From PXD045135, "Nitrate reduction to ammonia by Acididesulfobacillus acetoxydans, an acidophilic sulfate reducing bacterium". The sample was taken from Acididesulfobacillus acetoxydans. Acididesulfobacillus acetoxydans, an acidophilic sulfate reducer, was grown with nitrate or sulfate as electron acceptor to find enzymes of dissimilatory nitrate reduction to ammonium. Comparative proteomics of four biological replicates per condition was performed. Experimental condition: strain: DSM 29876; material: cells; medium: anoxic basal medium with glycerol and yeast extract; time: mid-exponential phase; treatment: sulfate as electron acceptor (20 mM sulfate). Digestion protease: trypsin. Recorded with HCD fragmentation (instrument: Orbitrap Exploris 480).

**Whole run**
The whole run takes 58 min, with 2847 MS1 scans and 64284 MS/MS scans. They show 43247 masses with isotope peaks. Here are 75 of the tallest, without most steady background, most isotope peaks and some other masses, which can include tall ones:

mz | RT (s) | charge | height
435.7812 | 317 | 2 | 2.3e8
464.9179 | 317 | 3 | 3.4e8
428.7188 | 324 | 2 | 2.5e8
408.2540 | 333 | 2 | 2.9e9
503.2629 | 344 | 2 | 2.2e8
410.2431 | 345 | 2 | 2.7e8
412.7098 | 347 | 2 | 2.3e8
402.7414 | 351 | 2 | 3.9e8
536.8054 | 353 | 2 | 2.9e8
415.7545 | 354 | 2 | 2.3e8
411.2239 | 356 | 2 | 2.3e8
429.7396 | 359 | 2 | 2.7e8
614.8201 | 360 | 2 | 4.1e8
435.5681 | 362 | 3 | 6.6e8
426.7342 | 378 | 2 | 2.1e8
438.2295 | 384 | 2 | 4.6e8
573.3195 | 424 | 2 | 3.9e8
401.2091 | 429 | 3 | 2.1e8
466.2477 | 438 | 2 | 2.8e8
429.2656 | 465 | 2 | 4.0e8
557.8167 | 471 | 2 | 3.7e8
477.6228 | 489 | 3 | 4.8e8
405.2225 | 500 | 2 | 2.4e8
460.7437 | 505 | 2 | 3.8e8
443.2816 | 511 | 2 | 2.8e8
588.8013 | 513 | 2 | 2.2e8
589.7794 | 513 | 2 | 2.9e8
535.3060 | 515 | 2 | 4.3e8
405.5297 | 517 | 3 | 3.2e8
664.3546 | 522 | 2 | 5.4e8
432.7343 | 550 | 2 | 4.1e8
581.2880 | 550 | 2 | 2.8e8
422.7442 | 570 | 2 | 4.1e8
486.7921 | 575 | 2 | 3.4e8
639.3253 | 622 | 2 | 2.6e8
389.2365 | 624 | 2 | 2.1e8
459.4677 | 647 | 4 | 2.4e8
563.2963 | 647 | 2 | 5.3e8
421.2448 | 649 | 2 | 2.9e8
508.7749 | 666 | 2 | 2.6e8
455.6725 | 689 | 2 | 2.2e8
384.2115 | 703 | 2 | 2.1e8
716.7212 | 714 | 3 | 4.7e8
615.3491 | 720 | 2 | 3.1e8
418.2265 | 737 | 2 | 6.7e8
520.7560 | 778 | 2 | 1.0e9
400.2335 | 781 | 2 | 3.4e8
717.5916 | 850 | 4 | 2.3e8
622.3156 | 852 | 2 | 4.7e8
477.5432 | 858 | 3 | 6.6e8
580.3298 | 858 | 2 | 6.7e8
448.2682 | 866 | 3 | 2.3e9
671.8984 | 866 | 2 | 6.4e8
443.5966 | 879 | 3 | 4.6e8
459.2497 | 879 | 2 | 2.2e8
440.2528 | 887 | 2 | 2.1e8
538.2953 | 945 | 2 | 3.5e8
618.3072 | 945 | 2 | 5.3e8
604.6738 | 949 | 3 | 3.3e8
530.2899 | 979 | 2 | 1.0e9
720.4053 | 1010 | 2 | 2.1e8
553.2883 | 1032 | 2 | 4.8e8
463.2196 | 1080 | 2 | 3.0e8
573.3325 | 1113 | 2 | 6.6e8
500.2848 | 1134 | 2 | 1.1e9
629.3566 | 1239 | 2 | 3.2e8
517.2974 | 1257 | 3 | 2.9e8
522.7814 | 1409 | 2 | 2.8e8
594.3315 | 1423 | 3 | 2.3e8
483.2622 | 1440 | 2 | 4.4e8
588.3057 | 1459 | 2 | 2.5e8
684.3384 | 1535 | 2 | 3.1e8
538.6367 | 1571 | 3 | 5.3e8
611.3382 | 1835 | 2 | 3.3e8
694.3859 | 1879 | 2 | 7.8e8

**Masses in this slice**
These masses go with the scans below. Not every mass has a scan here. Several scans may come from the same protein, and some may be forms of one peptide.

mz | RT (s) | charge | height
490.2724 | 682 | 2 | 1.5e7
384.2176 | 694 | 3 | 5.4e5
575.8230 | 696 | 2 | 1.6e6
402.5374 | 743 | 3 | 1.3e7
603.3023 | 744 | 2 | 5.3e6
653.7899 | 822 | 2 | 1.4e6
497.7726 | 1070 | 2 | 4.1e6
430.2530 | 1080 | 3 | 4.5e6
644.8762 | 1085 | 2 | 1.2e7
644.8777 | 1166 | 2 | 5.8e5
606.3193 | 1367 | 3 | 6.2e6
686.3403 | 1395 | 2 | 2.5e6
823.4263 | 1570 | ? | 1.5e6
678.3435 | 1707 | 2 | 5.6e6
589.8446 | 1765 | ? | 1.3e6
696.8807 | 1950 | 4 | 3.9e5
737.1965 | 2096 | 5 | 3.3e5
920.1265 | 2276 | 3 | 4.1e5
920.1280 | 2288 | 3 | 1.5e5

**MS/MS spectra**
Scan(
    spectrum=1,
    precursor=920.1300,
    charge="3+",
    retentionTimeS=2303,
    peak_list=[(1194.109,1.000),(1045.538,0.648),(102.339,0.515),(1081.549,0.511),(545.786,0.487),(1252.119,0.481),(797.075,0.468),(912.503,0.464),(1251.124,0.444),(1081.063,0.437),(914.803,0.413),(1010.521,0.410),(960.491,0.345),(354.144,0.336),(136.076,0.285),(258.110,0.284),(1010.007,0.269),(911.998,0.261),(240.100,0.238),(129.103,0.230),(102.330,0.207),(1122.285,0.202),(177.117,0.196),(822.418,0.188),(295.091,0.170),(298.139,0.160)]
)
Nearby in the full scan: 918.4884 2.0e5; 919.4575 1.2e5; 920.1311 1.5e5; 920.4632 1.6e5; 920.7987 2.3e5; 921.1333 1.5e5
Rank 1: EQNPEAAVYIFYKDLRAPGEYER
Confidence in the match: 90%
Could also be: none in contention
Source protein: CoB--CoM heterodisulfide reductase 1 iron-sulfur subunit A (DEACI_0457, A0A8S0W1S7)
Peaks accounted for: y20 2+ = 1194.109; y17 2+ = 1045.538; y9 2+ = 545.786; y21 2+ = 1251.124; y18 2+ = 1081.063; y15 2+ = 960.491; b3-H2O = 354.144; imm Y = 136.076; b2 = 258.110; y16 2+ = 1010.007; b2-H2O = 240.100; y13 2+ = 822.418; int. PEA = 298.139

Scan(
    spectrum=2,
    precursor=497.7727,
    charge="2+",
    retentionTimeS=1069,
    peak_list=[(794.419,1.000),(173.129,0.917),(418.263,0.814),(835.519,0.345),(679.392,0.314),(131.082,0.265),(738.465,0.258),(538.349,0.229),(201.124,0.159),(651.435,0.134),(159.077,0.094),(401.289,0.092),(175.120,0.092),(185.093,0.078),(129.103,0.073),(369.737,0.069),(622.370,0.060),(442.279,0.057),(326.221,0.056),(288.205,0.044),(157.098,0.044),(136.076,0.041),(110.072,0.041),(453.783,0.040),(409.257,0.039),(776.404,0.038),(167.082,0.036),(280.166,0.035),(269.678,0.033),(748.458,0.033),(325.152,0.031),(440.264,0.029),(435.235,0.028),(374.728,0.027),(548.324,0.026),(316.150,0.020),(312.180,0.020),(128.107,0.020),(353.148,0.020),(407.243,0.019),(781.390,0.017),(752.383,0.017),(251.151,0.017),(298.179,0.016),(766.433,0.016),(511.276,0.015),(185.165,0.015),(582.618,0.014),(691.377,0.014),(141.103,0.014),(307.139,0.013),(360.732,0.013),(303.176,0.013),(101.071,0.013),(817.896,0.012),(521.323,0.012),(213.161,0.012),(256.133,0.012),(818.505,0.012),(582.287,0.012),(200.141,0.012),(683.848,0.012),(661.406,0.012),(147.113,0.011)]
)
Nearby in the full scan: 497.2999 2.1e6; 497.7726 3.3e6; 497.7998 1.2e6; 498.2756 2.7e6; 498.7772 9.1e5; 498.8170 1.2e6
Rank 1: TGIYAAGSVR
Confidence in the match: 60%
Could also be: none in contention
Source protein: CoB--CoM heterodisulfide reductase 1 iron-sulfur subunit A (DEACI_0457, A0A8S0W1S7), if the peptide is right
Peaks accounted for: a2 = 131.082; b2 = 159.077; y1 = 175.120; imm Y = 136.076

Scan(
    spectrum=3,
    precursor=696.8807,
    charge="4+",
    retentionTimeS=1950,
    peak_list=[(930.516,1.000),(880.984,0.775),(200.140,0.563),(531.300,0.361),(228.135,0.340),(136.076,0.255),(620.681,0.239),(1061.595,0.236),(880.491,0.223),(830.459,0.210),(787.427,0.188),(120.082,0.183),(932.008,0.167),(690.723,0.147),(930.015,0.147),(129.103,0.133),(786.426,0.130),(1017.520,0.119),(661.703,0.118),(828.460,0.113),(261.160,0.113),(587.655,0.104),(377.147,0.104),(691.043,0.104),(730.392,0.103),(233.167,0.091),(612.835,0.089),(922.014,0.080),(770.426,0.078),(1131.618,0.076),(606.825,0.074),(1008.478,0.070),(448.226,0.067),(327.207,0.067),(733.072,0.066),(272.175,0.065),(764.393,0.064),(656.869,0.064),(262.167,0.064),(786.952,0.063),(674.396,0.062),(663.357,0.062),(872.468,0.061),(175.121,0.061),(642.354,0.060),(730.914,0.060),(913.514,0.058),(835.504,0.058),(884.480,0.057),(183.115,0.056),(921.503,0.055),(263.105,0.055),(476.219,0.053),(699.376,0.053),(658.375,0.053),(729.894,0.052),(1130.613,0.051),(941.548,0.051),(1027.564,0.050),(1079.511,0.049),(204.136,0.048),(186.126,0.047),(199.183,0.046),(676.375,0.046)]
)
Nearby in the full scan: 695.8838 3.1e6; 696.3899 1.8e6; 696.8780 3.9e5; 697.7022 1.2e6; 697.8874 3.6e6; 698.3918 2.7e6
Rank 1: FDNVITAQKLEELAGQGEIVRPGDGK
Confidence in the match: 90%
Could also be: none in contention
Source protein: CoB--CoM heterodisulfide reductase 1 iron-sulfur subunit A (DEACI_0457, A0A8S0W1S7)
Peaks accounted for: imm F = 120.082; y1-H2O = 129.103; b3 = 377.147; y22 3+ = 770.426; y12 2+ = 606.825; a4 = 448.226; y17 2+ = 884.480; b2 = 263.105; b4 = 476.219; y10 = 1027.564; y2 = 204.136; y2-H2O = 186.126
Likely co-fragmented peptide: KVEGFLPGLAADETYDIPR, charge 3, m/z 697.70; its peaks: y1 = 175.121; y2 = 272.175; b6 = 674.396; b9 = 941.548; y8 = 1008.478; y9 = 1079.511

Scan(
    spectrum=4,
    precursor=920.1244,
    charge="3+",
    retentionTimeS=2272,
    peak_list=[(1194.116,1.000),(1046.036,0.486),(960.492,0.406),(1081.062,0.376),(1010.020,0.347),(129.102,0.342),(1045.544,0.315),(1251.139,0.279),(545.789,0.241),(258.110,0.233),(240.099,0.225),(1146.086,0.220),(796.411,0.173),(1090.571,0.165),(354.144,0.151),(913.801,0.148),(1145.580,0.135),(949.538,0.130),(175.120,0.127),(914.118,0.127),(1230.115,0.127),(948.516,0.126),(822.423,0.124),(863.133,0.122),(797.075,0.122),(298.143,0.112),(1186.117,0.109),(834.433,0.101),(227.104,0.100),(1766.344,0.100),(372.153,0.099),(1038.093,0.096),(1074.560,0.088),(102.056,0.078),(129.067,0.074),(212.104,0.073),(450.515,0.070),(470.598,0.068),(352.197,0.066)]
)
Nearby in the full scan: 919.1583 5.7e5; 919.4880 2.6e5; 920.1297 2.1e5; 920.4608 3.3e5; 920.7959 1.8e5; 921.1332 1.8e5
Same precursor as scan 1. Recurring here: that scan's y9 2+, y13 2+, y15 2+, y16 2+, y17 2+, y18 2+, y20 2+ and y21 2+.
Rank 1: EQNPEAAVYIFYKDLRAPGEYER
Confidence in the match: 90%
Could also be: none in contention
Source protein: CoB--CoM heterodisulfide reductase 1 iron-sulfur subunit A (DEACI_0457, A0A8S0W1S7)
Peaks accounted for: y20 2+ = 1194.116; y17 2+ M+1 = 1046.036; y15 2+ = 960.492; y18 2+ = 1081.062; y16 2+ = 1010.020; y17 2+ = 1045.544; y21 2+ = 1251.139; y9 2+ = 545.789; b2 = 258.110; b2-H2O = 240.099; y19 2+ M+1 = 1146.086; y20 3+ = 796.411; y9 = 1090.571; b3-H2O = 354.144; y19 2+ = 1145.580; y1 = 175.120; precursor-H2O 3+ = 914.118; y13 2+ = 822.423; int. PEA = 298.143; int. PE = 227.104; b3 = 372.153; a1 = 102.056; int. NP = 212.104

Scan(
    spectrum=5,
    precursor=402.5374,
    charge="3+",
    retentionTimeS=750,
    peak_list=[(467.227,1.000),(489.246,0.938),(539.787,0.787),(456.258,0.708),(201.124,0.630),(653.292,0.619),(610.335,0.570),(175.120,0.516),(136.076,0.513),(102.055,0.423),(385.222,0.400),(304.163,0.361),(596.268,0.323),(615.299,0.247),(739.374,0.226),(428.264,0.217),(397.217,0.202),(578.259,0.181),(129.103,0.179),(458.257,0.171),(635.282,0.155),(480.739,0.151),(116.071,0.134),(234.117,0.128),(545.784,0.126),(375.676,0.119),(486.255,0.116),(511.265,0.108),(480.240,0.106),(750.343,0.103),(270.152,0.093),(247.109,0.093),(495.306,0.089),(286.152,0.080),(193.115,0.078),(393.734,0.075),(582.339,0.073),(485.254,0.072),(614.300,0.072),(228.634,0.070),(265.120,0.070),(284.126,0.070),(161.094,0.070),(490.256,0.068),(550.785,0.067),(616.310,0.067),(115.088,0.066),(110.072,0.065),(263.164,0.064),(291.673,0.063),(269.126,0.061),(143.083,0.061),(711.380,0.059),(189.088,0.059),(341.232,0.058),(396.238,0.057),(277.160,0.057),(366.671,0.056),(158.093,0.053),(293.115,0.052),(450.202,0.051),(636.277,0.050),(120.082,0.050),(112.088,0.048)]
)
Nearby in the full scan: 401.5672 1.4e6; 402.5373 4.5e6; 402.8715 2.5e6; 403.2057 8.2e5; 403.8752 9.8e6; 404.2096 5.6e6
Rank 1: DLRAPGEYER
Confidence in the match: 99%
Could also be: none in contention
Source protein: CoB--CoM heterodisulfide reductase 1 iron-sulfur subunit A (DEACI_0457, A0A8S0W1S7)
Peaks accounted for: y3 = 467.227; y8 2+ = 489.246; b4 = 456.258; a2 = 201.124; y5 = 653.292; b6 = 610.335; y1 = 175.120; imm Y = 136.076; imm E = 102.055; b3 = 385.222; y2 = 304.163; y4 = 596.268; b7 = 739.374; a4 = 428.264; y4-H2O = 578.259; y5-H2O = 635.282; y8-NH3 2+ = 480.739; y3 2+ = 234.117; y9 2+ = 545.784; y6 2+ = 375.676; y8-H2O 2+ = 480.240; y6 = 750.343; y2-H2O = 286.152; b3 2+ = 193.115; a6 = 582.339; b4 2+ = 228.634; int. EY-CO = 265.120; int. PGE = 284.126; a7 = 711.380; int. LRA = 341.232; b5 2+ = 277.160; y6-H2O 2+ = 366.671; y1-NH3 = 158.093; int. EY = 293.115; y3-NH3 = 450.202; imm R-NH3 = 112.088

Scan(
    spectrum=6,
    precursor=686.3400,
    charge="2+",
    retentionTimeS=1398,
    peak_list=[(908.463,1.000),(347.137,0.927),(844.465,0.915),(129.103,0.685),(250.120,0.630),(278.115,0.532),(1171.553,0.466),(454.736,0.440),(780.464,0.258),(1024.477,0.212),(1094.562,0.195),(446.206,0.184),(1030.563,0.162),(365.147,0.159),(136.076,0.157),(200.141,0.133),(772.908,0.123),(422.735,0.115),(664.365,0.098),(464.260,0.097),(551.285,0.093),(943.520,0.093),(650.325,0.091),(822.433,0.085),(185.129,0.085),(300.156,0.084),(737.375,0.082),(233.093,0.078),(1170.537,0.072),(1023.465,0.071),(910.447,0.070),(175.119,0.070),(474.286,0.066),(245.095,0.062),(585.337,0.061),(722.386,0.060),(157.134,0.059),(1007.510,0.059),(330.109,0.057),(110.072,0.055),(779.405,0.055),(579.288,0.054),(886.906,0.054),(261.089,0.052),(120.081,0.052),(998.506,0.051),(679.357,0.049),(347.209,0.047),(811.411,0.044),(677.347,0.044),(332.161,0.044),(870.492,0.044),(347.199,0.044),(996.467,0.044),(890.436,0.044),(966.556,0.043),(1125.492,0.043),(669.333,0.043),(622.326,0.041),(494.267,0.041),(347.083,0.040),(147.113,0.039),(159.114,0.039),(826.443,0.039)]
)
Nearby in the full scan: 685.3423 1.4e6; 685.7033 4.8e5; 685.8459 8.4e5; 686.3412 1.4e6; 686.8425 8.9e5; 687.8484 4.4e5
Rank 1: NYSVPM(ox)IGSM(ox)IK
Confidence in the match: 99%
Could also be: none in contention
Source protein: CoB--CoM heterodisulfide reductase 1 iron-sulfur subunit A (DEACI_0457, A0A8S0W1S7)
Peaks accounted for: y8 = 908.463; b3-H2O = 347.137; y8-CH4SO = 844.465; y1-H2O = 129.103; a2 = 250.120; b2 = 278.115; y8 2+ = 454.736; y10 = 1094.562; b4-H2O = 446.206; y10-CH4SO = 1030.563; b3 = 365.147; imm Y = 136.076; y8-CH4SO 2+ = 422.735; y6 = 664.365; y5 = 551.285; int. PM(ox) = 245.095; b2-NH3 = 261.089; y7 = 811.411; y4 = 494.267; y1 = 147.113
Likely co-fragmented peptide: AKFDETVDAAFR, charge 2, m/z 685.34; its peaks: y1 = 175.119; b2 = 200.141; b3 = 347.209; y4 = 464.260; y5 = 579.288; y7 = 779.405

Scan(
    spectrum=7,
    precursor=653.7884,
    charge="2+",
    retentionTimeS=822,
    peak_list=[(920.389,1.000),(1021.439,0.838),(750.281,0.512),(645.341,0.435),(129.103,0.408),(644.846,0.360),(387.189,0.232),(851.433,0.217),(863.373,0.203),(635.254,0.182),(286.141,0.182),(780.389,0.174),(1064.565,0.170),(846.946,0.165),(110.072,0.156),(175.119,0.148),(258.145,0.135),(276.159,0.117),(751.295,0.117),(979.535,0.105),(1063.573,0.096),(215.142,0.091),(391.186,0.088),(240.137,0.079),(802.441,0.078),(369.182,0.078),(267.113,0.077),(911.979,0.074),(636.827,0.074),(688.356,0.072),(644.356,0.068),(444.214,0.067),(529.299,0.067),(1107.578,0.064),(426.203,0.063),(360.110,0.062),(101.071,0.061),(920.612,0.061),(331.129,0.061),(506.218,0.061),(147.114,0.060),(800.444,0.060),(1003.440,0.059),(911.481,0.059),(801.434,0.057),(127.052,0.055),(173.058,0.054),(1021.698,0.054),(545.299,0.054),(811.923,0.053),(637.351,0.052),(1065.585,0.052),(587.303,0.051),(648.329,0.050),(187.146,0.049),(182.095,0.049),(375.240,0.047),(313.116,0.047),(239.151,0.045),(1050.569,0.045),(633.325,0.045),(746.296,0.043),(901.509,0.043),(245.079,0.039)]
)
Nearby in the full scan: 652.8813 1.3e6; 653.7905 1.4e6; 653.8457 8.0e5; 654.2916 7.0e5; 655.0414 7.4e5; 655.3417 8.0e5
Rank 1: GDITGIDEDDEK
Confidence in the match: 99%
Could also be: none in contention
Source protein: CoB--CoM heterodisulfide reductase 1 iron-sulfur subunit A (DEACI_0457, A0A8S0W1S7)
Peaks accounted for: y8 = 920.389; y9 = 1021.439; y6 = 750.281; y1-H2O = 129.103; b4 = 387.189; y7 = 863.373; y5 = 635.254; b3 = 286.141; a3 = 258.145; y2 = 276.159; int. IT = 215.142; y3 = 391.186; b4-H2O = 369.182; b5 = 444.214; b5-H2O = 426.203; y4 = 506.218; y1 = 147.114; y9-H2O = 1003.440; b2 = 173.058; int. IT-CO = 187.146; int. DE = 245.079
Likely co-fragmented peptide: QAQKAFEELSR, charge 2, m/z 653.85; its peaks: y1 = 175.119; y3 = 375.240; y5 = 633.325; y6 = 780.389; y7 = 851.433

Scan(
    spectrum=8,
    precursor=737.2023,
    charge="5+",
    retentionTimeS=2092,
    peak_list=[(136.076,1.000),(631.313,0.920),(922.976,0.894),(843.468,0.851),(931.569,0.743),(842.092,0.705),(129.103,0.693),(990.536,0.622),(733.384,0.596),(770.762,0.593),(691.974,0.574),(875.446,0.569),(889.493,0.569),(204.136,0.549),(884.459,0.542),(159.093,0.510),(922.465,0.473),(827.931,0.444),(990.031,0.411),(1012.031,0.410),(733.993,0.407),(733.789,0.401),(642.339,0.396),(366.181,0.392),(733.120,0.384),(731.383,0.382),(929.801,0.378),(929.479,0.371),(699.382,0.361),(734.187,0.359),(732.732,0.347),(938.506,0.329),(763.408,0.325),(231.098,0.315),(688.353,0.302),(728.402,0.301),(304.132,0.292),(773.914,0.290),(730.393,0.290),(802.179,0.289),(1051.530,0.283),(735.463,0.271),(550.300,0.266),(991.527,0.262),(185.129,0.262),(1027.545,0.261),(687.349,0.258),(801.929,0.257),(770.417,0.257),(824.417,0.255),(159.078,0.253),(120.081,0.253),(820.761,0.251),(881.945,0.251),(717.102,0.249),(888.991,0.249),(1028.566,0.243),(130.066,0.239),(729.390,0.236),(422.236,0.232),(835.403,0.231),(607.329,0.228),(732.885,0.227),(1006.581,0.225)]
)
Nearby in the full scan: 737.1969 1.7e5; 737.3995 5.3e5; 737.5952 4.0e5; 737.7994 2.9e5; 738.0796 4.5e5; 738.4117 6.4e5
Relative to scan 3, the neutral mass is about 897.48 Da heavier. Recurring here: scan 3's y2, y10 and y22 3+.
Rank 1: LDHLAYGKFDNVITAQKLEELAGQGEIVRPGDGK
Confidence in the match: 90%
Could also be: none in contention
Source protein: CoB--CoM heterodisulfide reductase 1 iron-sulfur subunit A (DEACI_0457, A0A8S0W1S7)
Peaks accounted for: imm Y = 136.076; y1-H2O = 129.103; y28 3+ = 990.536; y17-H2O 2+ = 875.446; y2 = 204.136; y17 2+ = 884.459; y16 2+ = 827.931; precursor-NH3 5+ M+1 = 733.993; precursor-NH3 5+ = 733.789; y13 2+ = 642.339; b3 = 366.181; y21 3+ = 732.732; y15 2+ = 763.408; y7 = 728.402; b5 = 550.300; y10 = 1027.545; b12 2+ = 687.349; y22 3+ = 770.417; imm F = 120.081

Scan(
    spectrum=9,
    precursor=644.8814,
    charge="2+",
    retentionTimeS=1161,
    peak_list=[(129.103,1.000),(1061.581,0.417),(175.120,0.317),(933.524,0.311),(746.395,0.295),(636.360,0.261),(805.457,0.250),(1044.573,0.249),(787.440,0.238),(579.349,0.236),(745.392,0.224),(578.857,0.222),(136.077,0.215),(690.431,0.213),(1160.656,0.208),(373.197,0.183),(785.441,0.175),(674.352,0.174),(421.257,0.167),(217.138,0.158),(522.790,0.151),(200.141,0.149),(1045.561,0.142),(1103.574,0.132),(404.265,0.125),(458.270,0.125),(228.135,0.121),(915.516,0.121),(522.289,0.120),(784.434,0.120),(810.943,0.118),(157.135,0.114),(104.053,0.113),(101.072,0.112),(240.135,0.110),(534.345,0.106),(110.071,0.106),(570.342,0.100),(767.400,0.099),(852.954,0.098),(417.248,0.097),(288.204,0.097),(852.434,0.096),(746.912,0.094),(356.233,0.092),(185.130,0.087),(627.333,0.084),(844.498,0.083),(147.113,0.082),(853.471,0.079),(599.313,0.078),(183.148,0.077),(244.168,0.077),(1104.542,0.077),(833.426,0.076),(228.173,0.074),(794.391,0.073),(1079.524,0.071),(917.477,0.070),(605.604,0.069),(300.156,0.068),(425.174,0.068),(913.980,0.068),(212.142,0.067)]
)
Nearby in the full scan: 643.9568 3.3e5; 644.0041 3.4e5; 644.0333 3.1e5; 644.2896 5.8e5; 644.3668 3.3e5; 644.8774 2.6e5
Rank 1: KVQQDGVIFVR
Confidence in the match: 90%
Could also be: none in contention
Source protein: CoB--CoM heterodisulfide reductase 1 iron-sulfur subunit A (DEACI_0457, A0A8S0W1S7)
Peaks accounted for: y9 = 1061.581; y1 = 175.120; y8 = 933.524; precursor-NH3 2+ = 636.360; y7 = 805.457; y9-NH3 = 1044.573; y7-H2O = 787.440; y6 = 690.431; y10 = 1160.656; y3 = 421.257; y9-NH3 2+ = 522.790; y8-H2O = 915.516; y9-H2O 2+ = 522.289; imm Q = 101.072; y4 = 534.345; b3 = 356.233; b5 = 599.313; b2 = 228.173; b5 2+ = 300.156

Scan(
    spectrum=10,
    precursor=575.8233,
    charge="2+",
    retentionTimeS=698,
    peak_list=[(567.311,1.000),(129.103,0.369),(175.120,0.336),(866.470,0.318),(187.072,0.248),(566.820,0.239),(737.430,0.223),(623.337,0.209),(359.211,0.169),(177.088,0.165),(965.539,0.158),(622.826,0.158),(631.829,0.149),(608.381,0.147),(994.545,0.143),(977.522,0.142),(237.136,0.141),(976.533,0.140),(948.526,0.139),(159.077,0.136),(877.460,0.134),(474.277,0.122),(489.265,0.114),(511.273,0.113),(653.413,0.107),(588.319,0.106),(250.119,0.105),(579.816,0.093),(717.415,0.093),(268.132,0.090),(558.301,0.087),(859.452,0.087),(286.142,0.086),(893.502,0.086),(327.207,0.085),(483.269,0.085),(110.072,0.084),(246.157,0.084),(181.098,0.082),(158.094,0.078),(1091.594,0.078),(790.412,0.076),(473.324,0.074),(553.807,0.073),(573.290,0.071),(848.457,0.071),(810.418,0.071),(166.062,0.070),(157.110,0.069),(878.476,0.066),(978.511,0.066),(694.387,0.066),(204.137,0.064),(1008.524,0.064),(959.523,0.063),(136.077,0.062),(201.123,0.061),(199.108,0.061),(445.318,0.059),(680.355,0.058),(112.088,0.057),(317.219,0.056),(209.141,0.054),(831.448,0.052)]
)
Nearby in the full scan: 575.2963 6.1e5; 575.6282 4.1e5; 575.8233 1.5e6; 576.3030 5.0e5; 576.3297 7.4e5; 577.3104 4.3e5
Rank 1: RTGIYAAGSVR
Confidence in the match: 99%
Could also be: none in contention
Source protein: CoB--CoM heterodisulfide reductase 1 iron-sulfur subunit A (DEACI_0457, A0A8S0W1S7)
Peaks accounted for: precursor-NH3 2+ = 567.311; y1 = 175.120; precursor-H2O 2+ = 566.820; y10 = 994.545; y10-NH3 = 977.522; b10 = 976.533; b9 = 877.460; y10-NH3 2+ = 489.265; b9-H2O = 859.452; y9 = 893.502; y1-NH3 = 158.094; b8 = 790.412; y1-H2O = 157.110; b10-NH3 = 959.523; imm Y = 136.077; imm R-NH3 = 112.088

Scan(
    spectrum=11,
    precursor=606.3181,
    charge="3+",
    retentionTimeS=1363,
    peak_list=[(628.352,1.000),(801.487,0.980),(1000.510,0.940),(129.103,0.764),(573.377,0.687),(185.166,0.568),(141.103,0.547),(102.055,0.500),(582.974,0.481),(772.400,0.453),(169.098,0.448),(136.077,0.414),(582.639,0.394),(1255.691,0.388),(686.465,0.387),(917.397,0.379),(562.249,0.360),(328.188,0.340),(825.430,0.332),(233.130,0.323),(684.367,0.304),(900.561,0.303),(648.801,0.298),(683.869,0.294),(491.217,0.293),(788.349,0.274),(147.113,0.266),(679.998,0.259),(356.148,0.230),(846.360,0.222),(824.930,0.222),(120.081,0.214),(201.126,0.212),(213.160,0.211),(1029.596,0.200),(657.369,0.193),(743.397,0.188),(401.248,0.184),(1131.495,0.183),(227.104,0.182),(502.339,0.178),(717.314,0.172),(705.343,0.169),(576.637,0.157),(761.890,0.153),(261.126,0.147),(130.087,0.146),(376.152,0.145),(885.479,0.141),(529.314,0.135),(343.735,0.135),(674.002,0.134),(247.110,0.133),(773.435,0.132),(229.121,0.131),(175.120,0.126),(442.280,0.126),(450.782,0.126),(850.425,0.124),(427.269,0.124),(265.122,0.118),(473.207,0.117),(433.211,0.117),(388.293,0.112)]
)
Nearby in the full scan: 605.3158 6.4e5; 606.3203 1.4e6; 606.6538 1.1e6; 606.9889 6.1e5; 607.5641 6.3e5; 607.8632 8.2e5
Rank 1: APYTEPEEVDIANKIK
Confidence in the match: 99%
Could also be: none in contention
Source protein: CoB--CoM heterodisulfide reductase 1 iron-sulfur subunit A (DEACI_0457, A0A8S0W1S7)
Peaks accounted for: y11 2+ = 628.352; y7 = 801.487; y1-H2O = 129.103; y5 = 573.377; a2 = 141.103; imm E = 102.055; y15 3+ M+1 = 582.974; b2 = 169.098; imm Y = 136.077; y15 3+ = 582.639; y11 = 1255.691; y6 = 686.465; b8 = 917.397; b5 = 562.249; y14 2+ M+1 = 825.430; int. PY-CO = 233.130; y12-NH3 2+ = 684.367; y8 = 900.561; y12-H2O 2+ = 683.869; int. PYTE = 491.217; b7 = 788.349; y1 = 147.113; int. EPE = 356.148; y14 2+ = 824.930; int. EV-CO = 201.126; y9 = 1029.596; y13 2+ = 743.397; y7 2+ = 401.248; b10 = 1131.495; int. EP = 227.104; y4 = 502.339; int. PYTEPE = 717.314; int. PY = 261.126; y1-NH3 = 130.087; y6 2+ = 343.735; int. YT-H2O = 247.110; int. EV = 229.121; y8 2+ = 450.782; int. IANK = 427.269; int. YT = 265.122; b4 = 433.211; y3 = 388.293
Likely co-fragmented peptide: VIDIDQSPIGR, charge 2, m/z 606.84; its peaks: y1 = 175.120; b2 = 213.160; b3 = 328.188; y4 = 442.280; y5 = 529.314; y6 = 657.369; y7 = 772.400; y8 = 885.479; y9 = 1000.510

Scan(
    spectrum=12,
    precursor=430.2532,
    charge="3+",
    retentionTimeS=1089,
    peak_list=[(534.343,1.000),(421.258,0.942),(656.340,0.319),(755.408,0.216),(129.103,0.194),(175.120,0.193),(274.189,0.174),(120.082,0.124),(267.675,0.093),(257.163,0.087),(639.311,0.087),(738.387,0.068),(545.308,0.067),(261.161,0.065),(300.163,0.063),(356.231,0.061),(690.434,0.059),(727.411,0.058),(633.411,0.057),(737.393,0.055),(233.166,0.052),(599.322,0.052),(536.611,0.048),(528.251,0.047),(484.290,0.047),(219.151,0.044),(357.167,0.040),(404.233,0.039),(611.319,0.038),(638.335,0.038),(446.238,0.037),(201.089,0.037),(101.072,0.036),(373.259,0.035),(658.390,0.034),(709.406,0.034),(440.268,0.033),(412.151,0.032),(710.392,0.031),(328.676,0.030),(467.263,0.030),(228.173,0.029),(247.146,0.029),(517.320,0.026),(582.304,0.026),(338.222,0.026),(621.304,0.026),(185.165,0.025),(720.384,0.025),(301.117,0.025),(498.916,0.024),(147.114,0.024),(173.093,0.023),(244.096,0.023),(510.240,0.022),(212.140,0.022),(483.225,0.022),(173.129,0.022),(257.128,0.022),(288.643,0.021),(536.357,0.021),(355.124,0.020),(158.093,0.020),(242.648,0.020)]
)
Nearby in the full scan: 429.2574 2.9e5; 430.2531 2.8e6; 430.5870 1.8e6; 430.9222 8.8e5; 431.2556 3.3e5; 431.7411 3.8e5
Same neutral mass as scan 9, at another charge. Recurring here: that scan's b2, b3, b5, b5 2+, y1, y3, y4 and y6.
Rank 1: KVQQDGVIFVR
Confidence in the match: 99%
Could also be: none in contention
Source protein: CoB--CoM heterodisulfide reductase 1 iron-sulfur subunit A (DEACI_0457, A0A8S0W1S7)
Peaks accounted for: y4 = 534.343; y3 = 421.258; b6 = 656.340; b7 = 755.408; y1 = 175.120; y2 = 274.189; imm F = 120.082; y4 2+ = 267.675; y2-NH3 = 257.163; b6-NH3 = 639.311; b7-NH3 = 738.387; int. IF = 261.161; b5 2+ = 300.163; b3 = 356.231; y6 = 690.434; a7 = 727.411; y5 = 633.411; b7-H2O = 737.393; int. IF-CO = 233.166; b5 = 599.322; b4 = 484.290; int. FV-CO = 219.151; y3-NH3 = 404.233; b6-H2O = 638.335; imm Q = 101.072; b6 2+ = 328.676; y8 2+ = 467.263; b2 = 228.173; int. FV = 247.146; y4-NH3 = 517.320; b3-H2O = 338.222; int. QDG = 301.117; int. QD = 244.096; int. QQ = 257.128; y1-NH3 = 158.093; b4 2+ = 242.648

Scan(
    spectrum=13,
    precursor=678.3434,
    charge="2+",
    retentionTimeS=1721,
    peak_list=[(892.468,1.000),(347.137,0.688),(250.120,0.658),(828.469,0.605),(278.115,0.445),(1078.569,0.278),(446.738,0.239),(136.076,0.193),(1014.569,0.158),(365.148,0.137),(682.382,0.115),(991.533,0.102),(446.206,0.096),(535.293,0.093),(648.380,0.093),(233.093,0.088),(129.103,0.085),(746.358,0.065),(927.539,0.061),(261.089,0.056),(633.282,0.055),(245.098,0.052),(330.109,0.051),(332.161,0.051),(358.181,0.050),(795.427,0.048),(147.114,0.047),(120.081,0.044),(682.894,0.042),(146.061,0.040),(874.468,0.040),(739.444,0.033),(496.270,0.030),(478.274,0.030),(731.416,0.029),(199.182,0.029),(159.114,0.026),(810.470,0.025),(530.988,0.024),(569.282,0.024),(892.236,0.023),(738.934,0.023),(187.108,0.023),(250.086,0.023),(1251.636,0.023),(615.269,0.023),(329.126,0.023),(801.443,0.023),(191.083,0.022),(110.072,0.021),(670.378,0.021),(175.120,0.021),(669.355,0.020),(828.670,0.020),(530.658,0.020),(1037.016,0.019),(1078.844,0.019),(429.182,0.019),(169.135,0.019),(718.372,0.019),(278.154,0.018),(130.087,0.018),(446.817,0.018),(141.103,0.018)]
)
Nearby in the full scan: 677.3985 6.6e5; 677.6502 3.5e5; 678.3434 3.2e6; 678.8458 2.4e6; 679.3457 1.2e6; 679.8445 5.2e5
Relative to scan 6, this peptide measures about 15.99 Da lighter. Recurring here: that scan's b2, b3 and y1. Shifted by that mass, divided by the ion's charge: scan 6's y4 to 478.274, y5 to 535.293, y6 to 648.380, y8 to 892.468, y8 2+ to 446.738.
Rank 1: NYSVPM(ox)IGSMIK
Confidence in the match: 99%
Could also be: none in contention
Source protein: CoB--CoM heterodisulfide reductase 1 iron-sulfur subunit A (DEACI_0457, A0A8S0W1S7)
Peaks accounted for: y8 = 892.468; b3-H2O = 347.137; a2 = 250.120; y8-CH4SO = 828.469; b2 = 278.115; y10 = 1078.569; y8 2+ = 446.738; imm Y = 136.076; y10-CH4SO = 1014.569; b3 = 365.148; y9 = 991.533; b4-H2O = 446.206; y5 = 535.293; y6 = 648.380; y1-H2O = 129.103; y9-CH4SO = 927.539; b2-NH3 = 261.089; int. PM(ox) = 245.098; int. PM(ox)I = 358.181; y1 = 147.114; y9 2+ = 496.270; y4 = 478.274; y7-CH4SO = 731.416; int. SV-CO = 159.114; int. SV = 187.108; y1-NH3 = 130.087

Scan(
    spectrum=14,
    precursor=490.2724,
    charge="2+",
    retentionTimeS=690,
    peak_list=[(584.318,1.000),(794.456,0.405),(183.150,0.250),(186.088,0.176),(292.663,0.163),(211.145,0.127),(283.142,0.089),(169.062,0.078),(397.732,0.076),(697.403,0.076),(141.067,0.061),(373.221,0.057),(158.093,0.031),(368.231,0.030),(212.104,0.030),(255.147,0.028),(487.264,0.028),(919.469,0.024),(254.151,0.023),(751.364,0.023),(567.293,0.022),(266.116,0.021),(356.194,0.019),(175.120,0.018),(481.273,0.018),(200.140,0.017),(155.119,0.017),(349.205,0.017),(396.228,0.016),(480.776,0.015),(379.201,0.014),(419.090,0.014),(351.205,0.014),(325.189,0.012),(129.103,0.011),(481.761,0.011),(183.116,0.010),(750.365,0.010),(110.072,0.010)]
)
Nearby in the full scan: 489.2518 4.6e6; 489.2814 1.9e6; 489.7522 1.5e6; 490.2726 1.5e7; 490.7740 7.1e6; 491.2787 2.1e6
Rank 1: ANPLPNPTR
Confidence in the match: 99%
Could also be: none in contention
Source protein: CoB--CoM heterodisulfide reductase 1 iron-sulfur subunit A (DEACI_0457, A0A8S0W1S7)
Peaks accounted for: y5 = 584.318; y7 = 794.456; int. PL-CO = 183.150; b2 = 186.088; y5 2+ = 292.663; int. PL = 211.145; b3 = 283.142; b2-NH3 = 169.062; y7 2+ = 397.732; y6 = 697.403; y3 = 373.221; a2 = 158.093; a4 = 368.231; int. NP = 212.104; a3 = 255.147; y4 = 487.264; y5-NH3 = 567.293; b3-NH3 = 266.116; y3-NH3 = 356.194; y1 = 175.120; y6 2+ = 349.205; b4 = 396.228; b4-NH3 = 379.201; int. NPL = 325.189; precursor-NH3 2+ = 481.761

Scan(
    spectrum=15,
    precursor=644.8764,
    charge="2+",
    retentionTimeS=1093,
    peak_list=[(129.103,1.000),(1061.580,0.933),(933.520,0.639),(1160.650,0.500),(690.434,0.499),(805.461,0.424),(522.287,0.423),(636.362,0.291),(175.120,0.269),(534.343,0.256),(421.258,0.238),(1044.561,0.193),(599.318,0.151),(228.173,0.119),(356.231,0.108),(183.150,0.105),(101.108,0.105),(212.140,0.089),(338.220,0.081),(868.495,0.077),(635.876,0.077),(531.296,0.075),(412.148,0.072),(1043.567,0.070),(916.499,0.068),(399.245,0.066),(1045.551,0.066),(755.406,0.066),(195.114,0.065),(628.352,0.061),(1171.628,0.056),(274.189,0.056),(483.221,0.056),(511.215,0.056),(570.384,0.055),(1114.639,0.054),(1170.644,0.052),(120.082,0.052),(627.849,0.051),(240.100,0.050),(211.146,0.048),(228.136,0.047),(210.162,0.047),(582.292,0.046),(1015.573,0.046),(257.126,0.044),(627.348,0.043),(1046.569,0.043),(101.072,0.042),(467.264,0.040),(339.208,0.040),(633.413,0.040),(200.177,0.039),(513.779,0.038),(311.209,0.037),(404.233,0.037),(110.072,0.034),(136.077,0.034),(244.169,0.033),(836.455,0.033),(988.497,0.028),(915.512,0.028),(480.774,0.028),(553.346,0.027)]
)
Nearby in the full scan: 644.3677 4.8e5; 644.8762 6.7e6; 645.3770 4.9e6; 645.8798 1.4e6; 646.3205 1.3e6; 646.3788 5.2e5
The same neutral mass as scan 12, at another charge and at about the same time. The peaks in common include that scan's b7, y1, y2, y3, y4, y5, y6 and y8 2+.
Rank 1: KVQQDGVIFVR
Confidence in the match: 99%
Could also be: none in contention
Source protein: CoB--CoM heterodisulfide reductase 1 iron-sulfur subunit A (DEACI_0457, A0A8S0W1S7)
Peaks accounted for: y9 = 1061.580; y8 = 933.520; y10 = 1160.650; y6 = 690.434; y7 = 805.461; y9-H2O 2+ = 522.287; precursor-NH3 2+ = 636.362; y1 = 175.120; y4 = 534.343; y3 = 421.258; y9-NH3 = 1044.561; b5 = 599.318; b2 = 228.173; b3 = 356.231; a1 = 101.108; b3-H2O = 338.220; b8 = 868.495; precursor-H2O 2+ = 635.876; y9 2+ = 531.296; y9-H2O = 1043.567; y8-NH3 = 916.499; b7 = 755.406; y2 = 274.189; b10 = 1114.639; imm F = 120.082; b2-NH3 = 211.146; int. VQ = 228.136; b2-H2O = 210.162; b5-NH3 = 582.292; int. QQ = 257.126; imm Q = 101.072; y8 2+ = 467.264; b3-NH3 = 339.208; y5 = 633.413; a2 = 200.177; y3-NH3 = 404.233; y8-H2O = 915.512

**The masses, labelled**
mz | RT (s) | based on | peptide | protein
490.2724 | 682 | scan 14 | ANPLPNPTR | CoB--CoM heterodisulfide reductase 1 iron-sulfur subunit A (A0A8S0W1S7)
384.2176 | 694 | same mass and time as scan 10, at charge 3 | RTGIYAAGSVR | CoB--CoM heterodisulfide reductase 1 iron-sulfur subunit A (A0A8S0W1S7)
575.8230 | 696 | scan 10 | RTGIYAAGSVR | CoB--CoM heterodisulfide reductase 1 iron-sulfur subunit A (A0A8S0W1S7)
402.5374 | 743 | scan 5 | DLRAPGEYER | CoB--CoM heterodisulfide reductase 1 iron-sulfur subunit A (A0A8S0W1S7)
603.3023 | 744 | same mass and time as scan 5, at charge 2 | DLRAPGEYER | CoB--CoM heterodisulfide reductase 1 iron-sulfur subunit A (A0A8S0W1S7)
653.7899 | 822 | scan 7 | GDITGIDEDDEK | CoB--CoM heterodisulfide reductase 1 iron-sulfur subunit A (A0A8S0W1S7)
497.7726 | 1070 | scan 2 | TGIYAAGSVR (uncertain) | CoB--CoM heterodisulfide reductase 1 iron-sulfur subunit A (A0A8S0W1S7), if the peptide is right
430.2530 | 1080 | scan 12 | KVQQDGVIFVR | CoB--CoM heterodisulfide reductase 1 iron-sulfur subunit A (A0A8S0W1S7)
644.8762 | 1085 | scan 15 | KVQQDGVIFVR | CoB--CoM heterodisulfide reductase 1 iron-sulfur subunit A (A0A8S0W1S7)
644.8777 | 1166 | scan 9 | KVQQDGVIFVR | CoB--CoM heterodisulfide reductase 1 iron-sulfur subunit A (A0A8S0W1S7)
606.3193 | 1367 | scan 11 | APYTEPEEVDIANKIK | CoB--CoM heterodisulfide reductase 1 iron-sulfur subunit A (A0A8S0W1S7)
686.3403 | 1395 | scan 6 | NYSVPM(ox)IGSM(ox)IK | CoB--CoM heterodisulfide reductase 1 iron-sulfur subunit A (A0A8S0W1S7)
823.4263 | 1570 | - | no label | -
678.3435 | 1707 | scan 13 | NYSVPM(ox)IGSMIK | CoB--CoM heterodisulfide reductase 1 iron-sulfur subunit A (A0A8S0W1S7)
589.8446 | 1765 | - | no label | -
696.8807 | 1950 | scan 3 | FDNVITAQKLEELAGQGEIVRPGDGK | CoB--CoM heterodisulfide reductase 1 iron-sulfur subunit A (A0A8S0W1S7)
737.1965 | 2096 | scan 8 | LDHLAYGKFDNVITAQKLEELAGQGEIVRPGDGK | CoB--CoM heterodisulfide reductase 1 iron-sulfur subunit A (A0A8S0W1S7)
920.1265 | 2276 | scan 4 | EQNPEAAVYIFYKDLRAPGEYER | CoB--CoM heterodisulfide reductase 1 iron-sulfur subunit A (A0A8S0W1S7)
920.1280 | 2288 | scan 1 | EQNPEAAVYIFYKDLRAPGEYER | CoB--CoM heterodisulfide reductase 1 iron-sulfur subunit A (A0A8S0W1S7)

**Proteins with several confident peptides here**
- Scans 1, 3, 4, 5, 6, 7, 8, 9, 10, 11, 12, 13, 14 and 15: 10 peptides of CoB--CoM heterodisulfide reductase 1 iron-sulfur subunit A (DEACI_0457, A0A8S0W1S7). These scans cover residues 186-201, 259-292, 331-353, 357-379, 473-483, 553-561 and 581-592 of its 738 residues. Scan 2 may belong here too.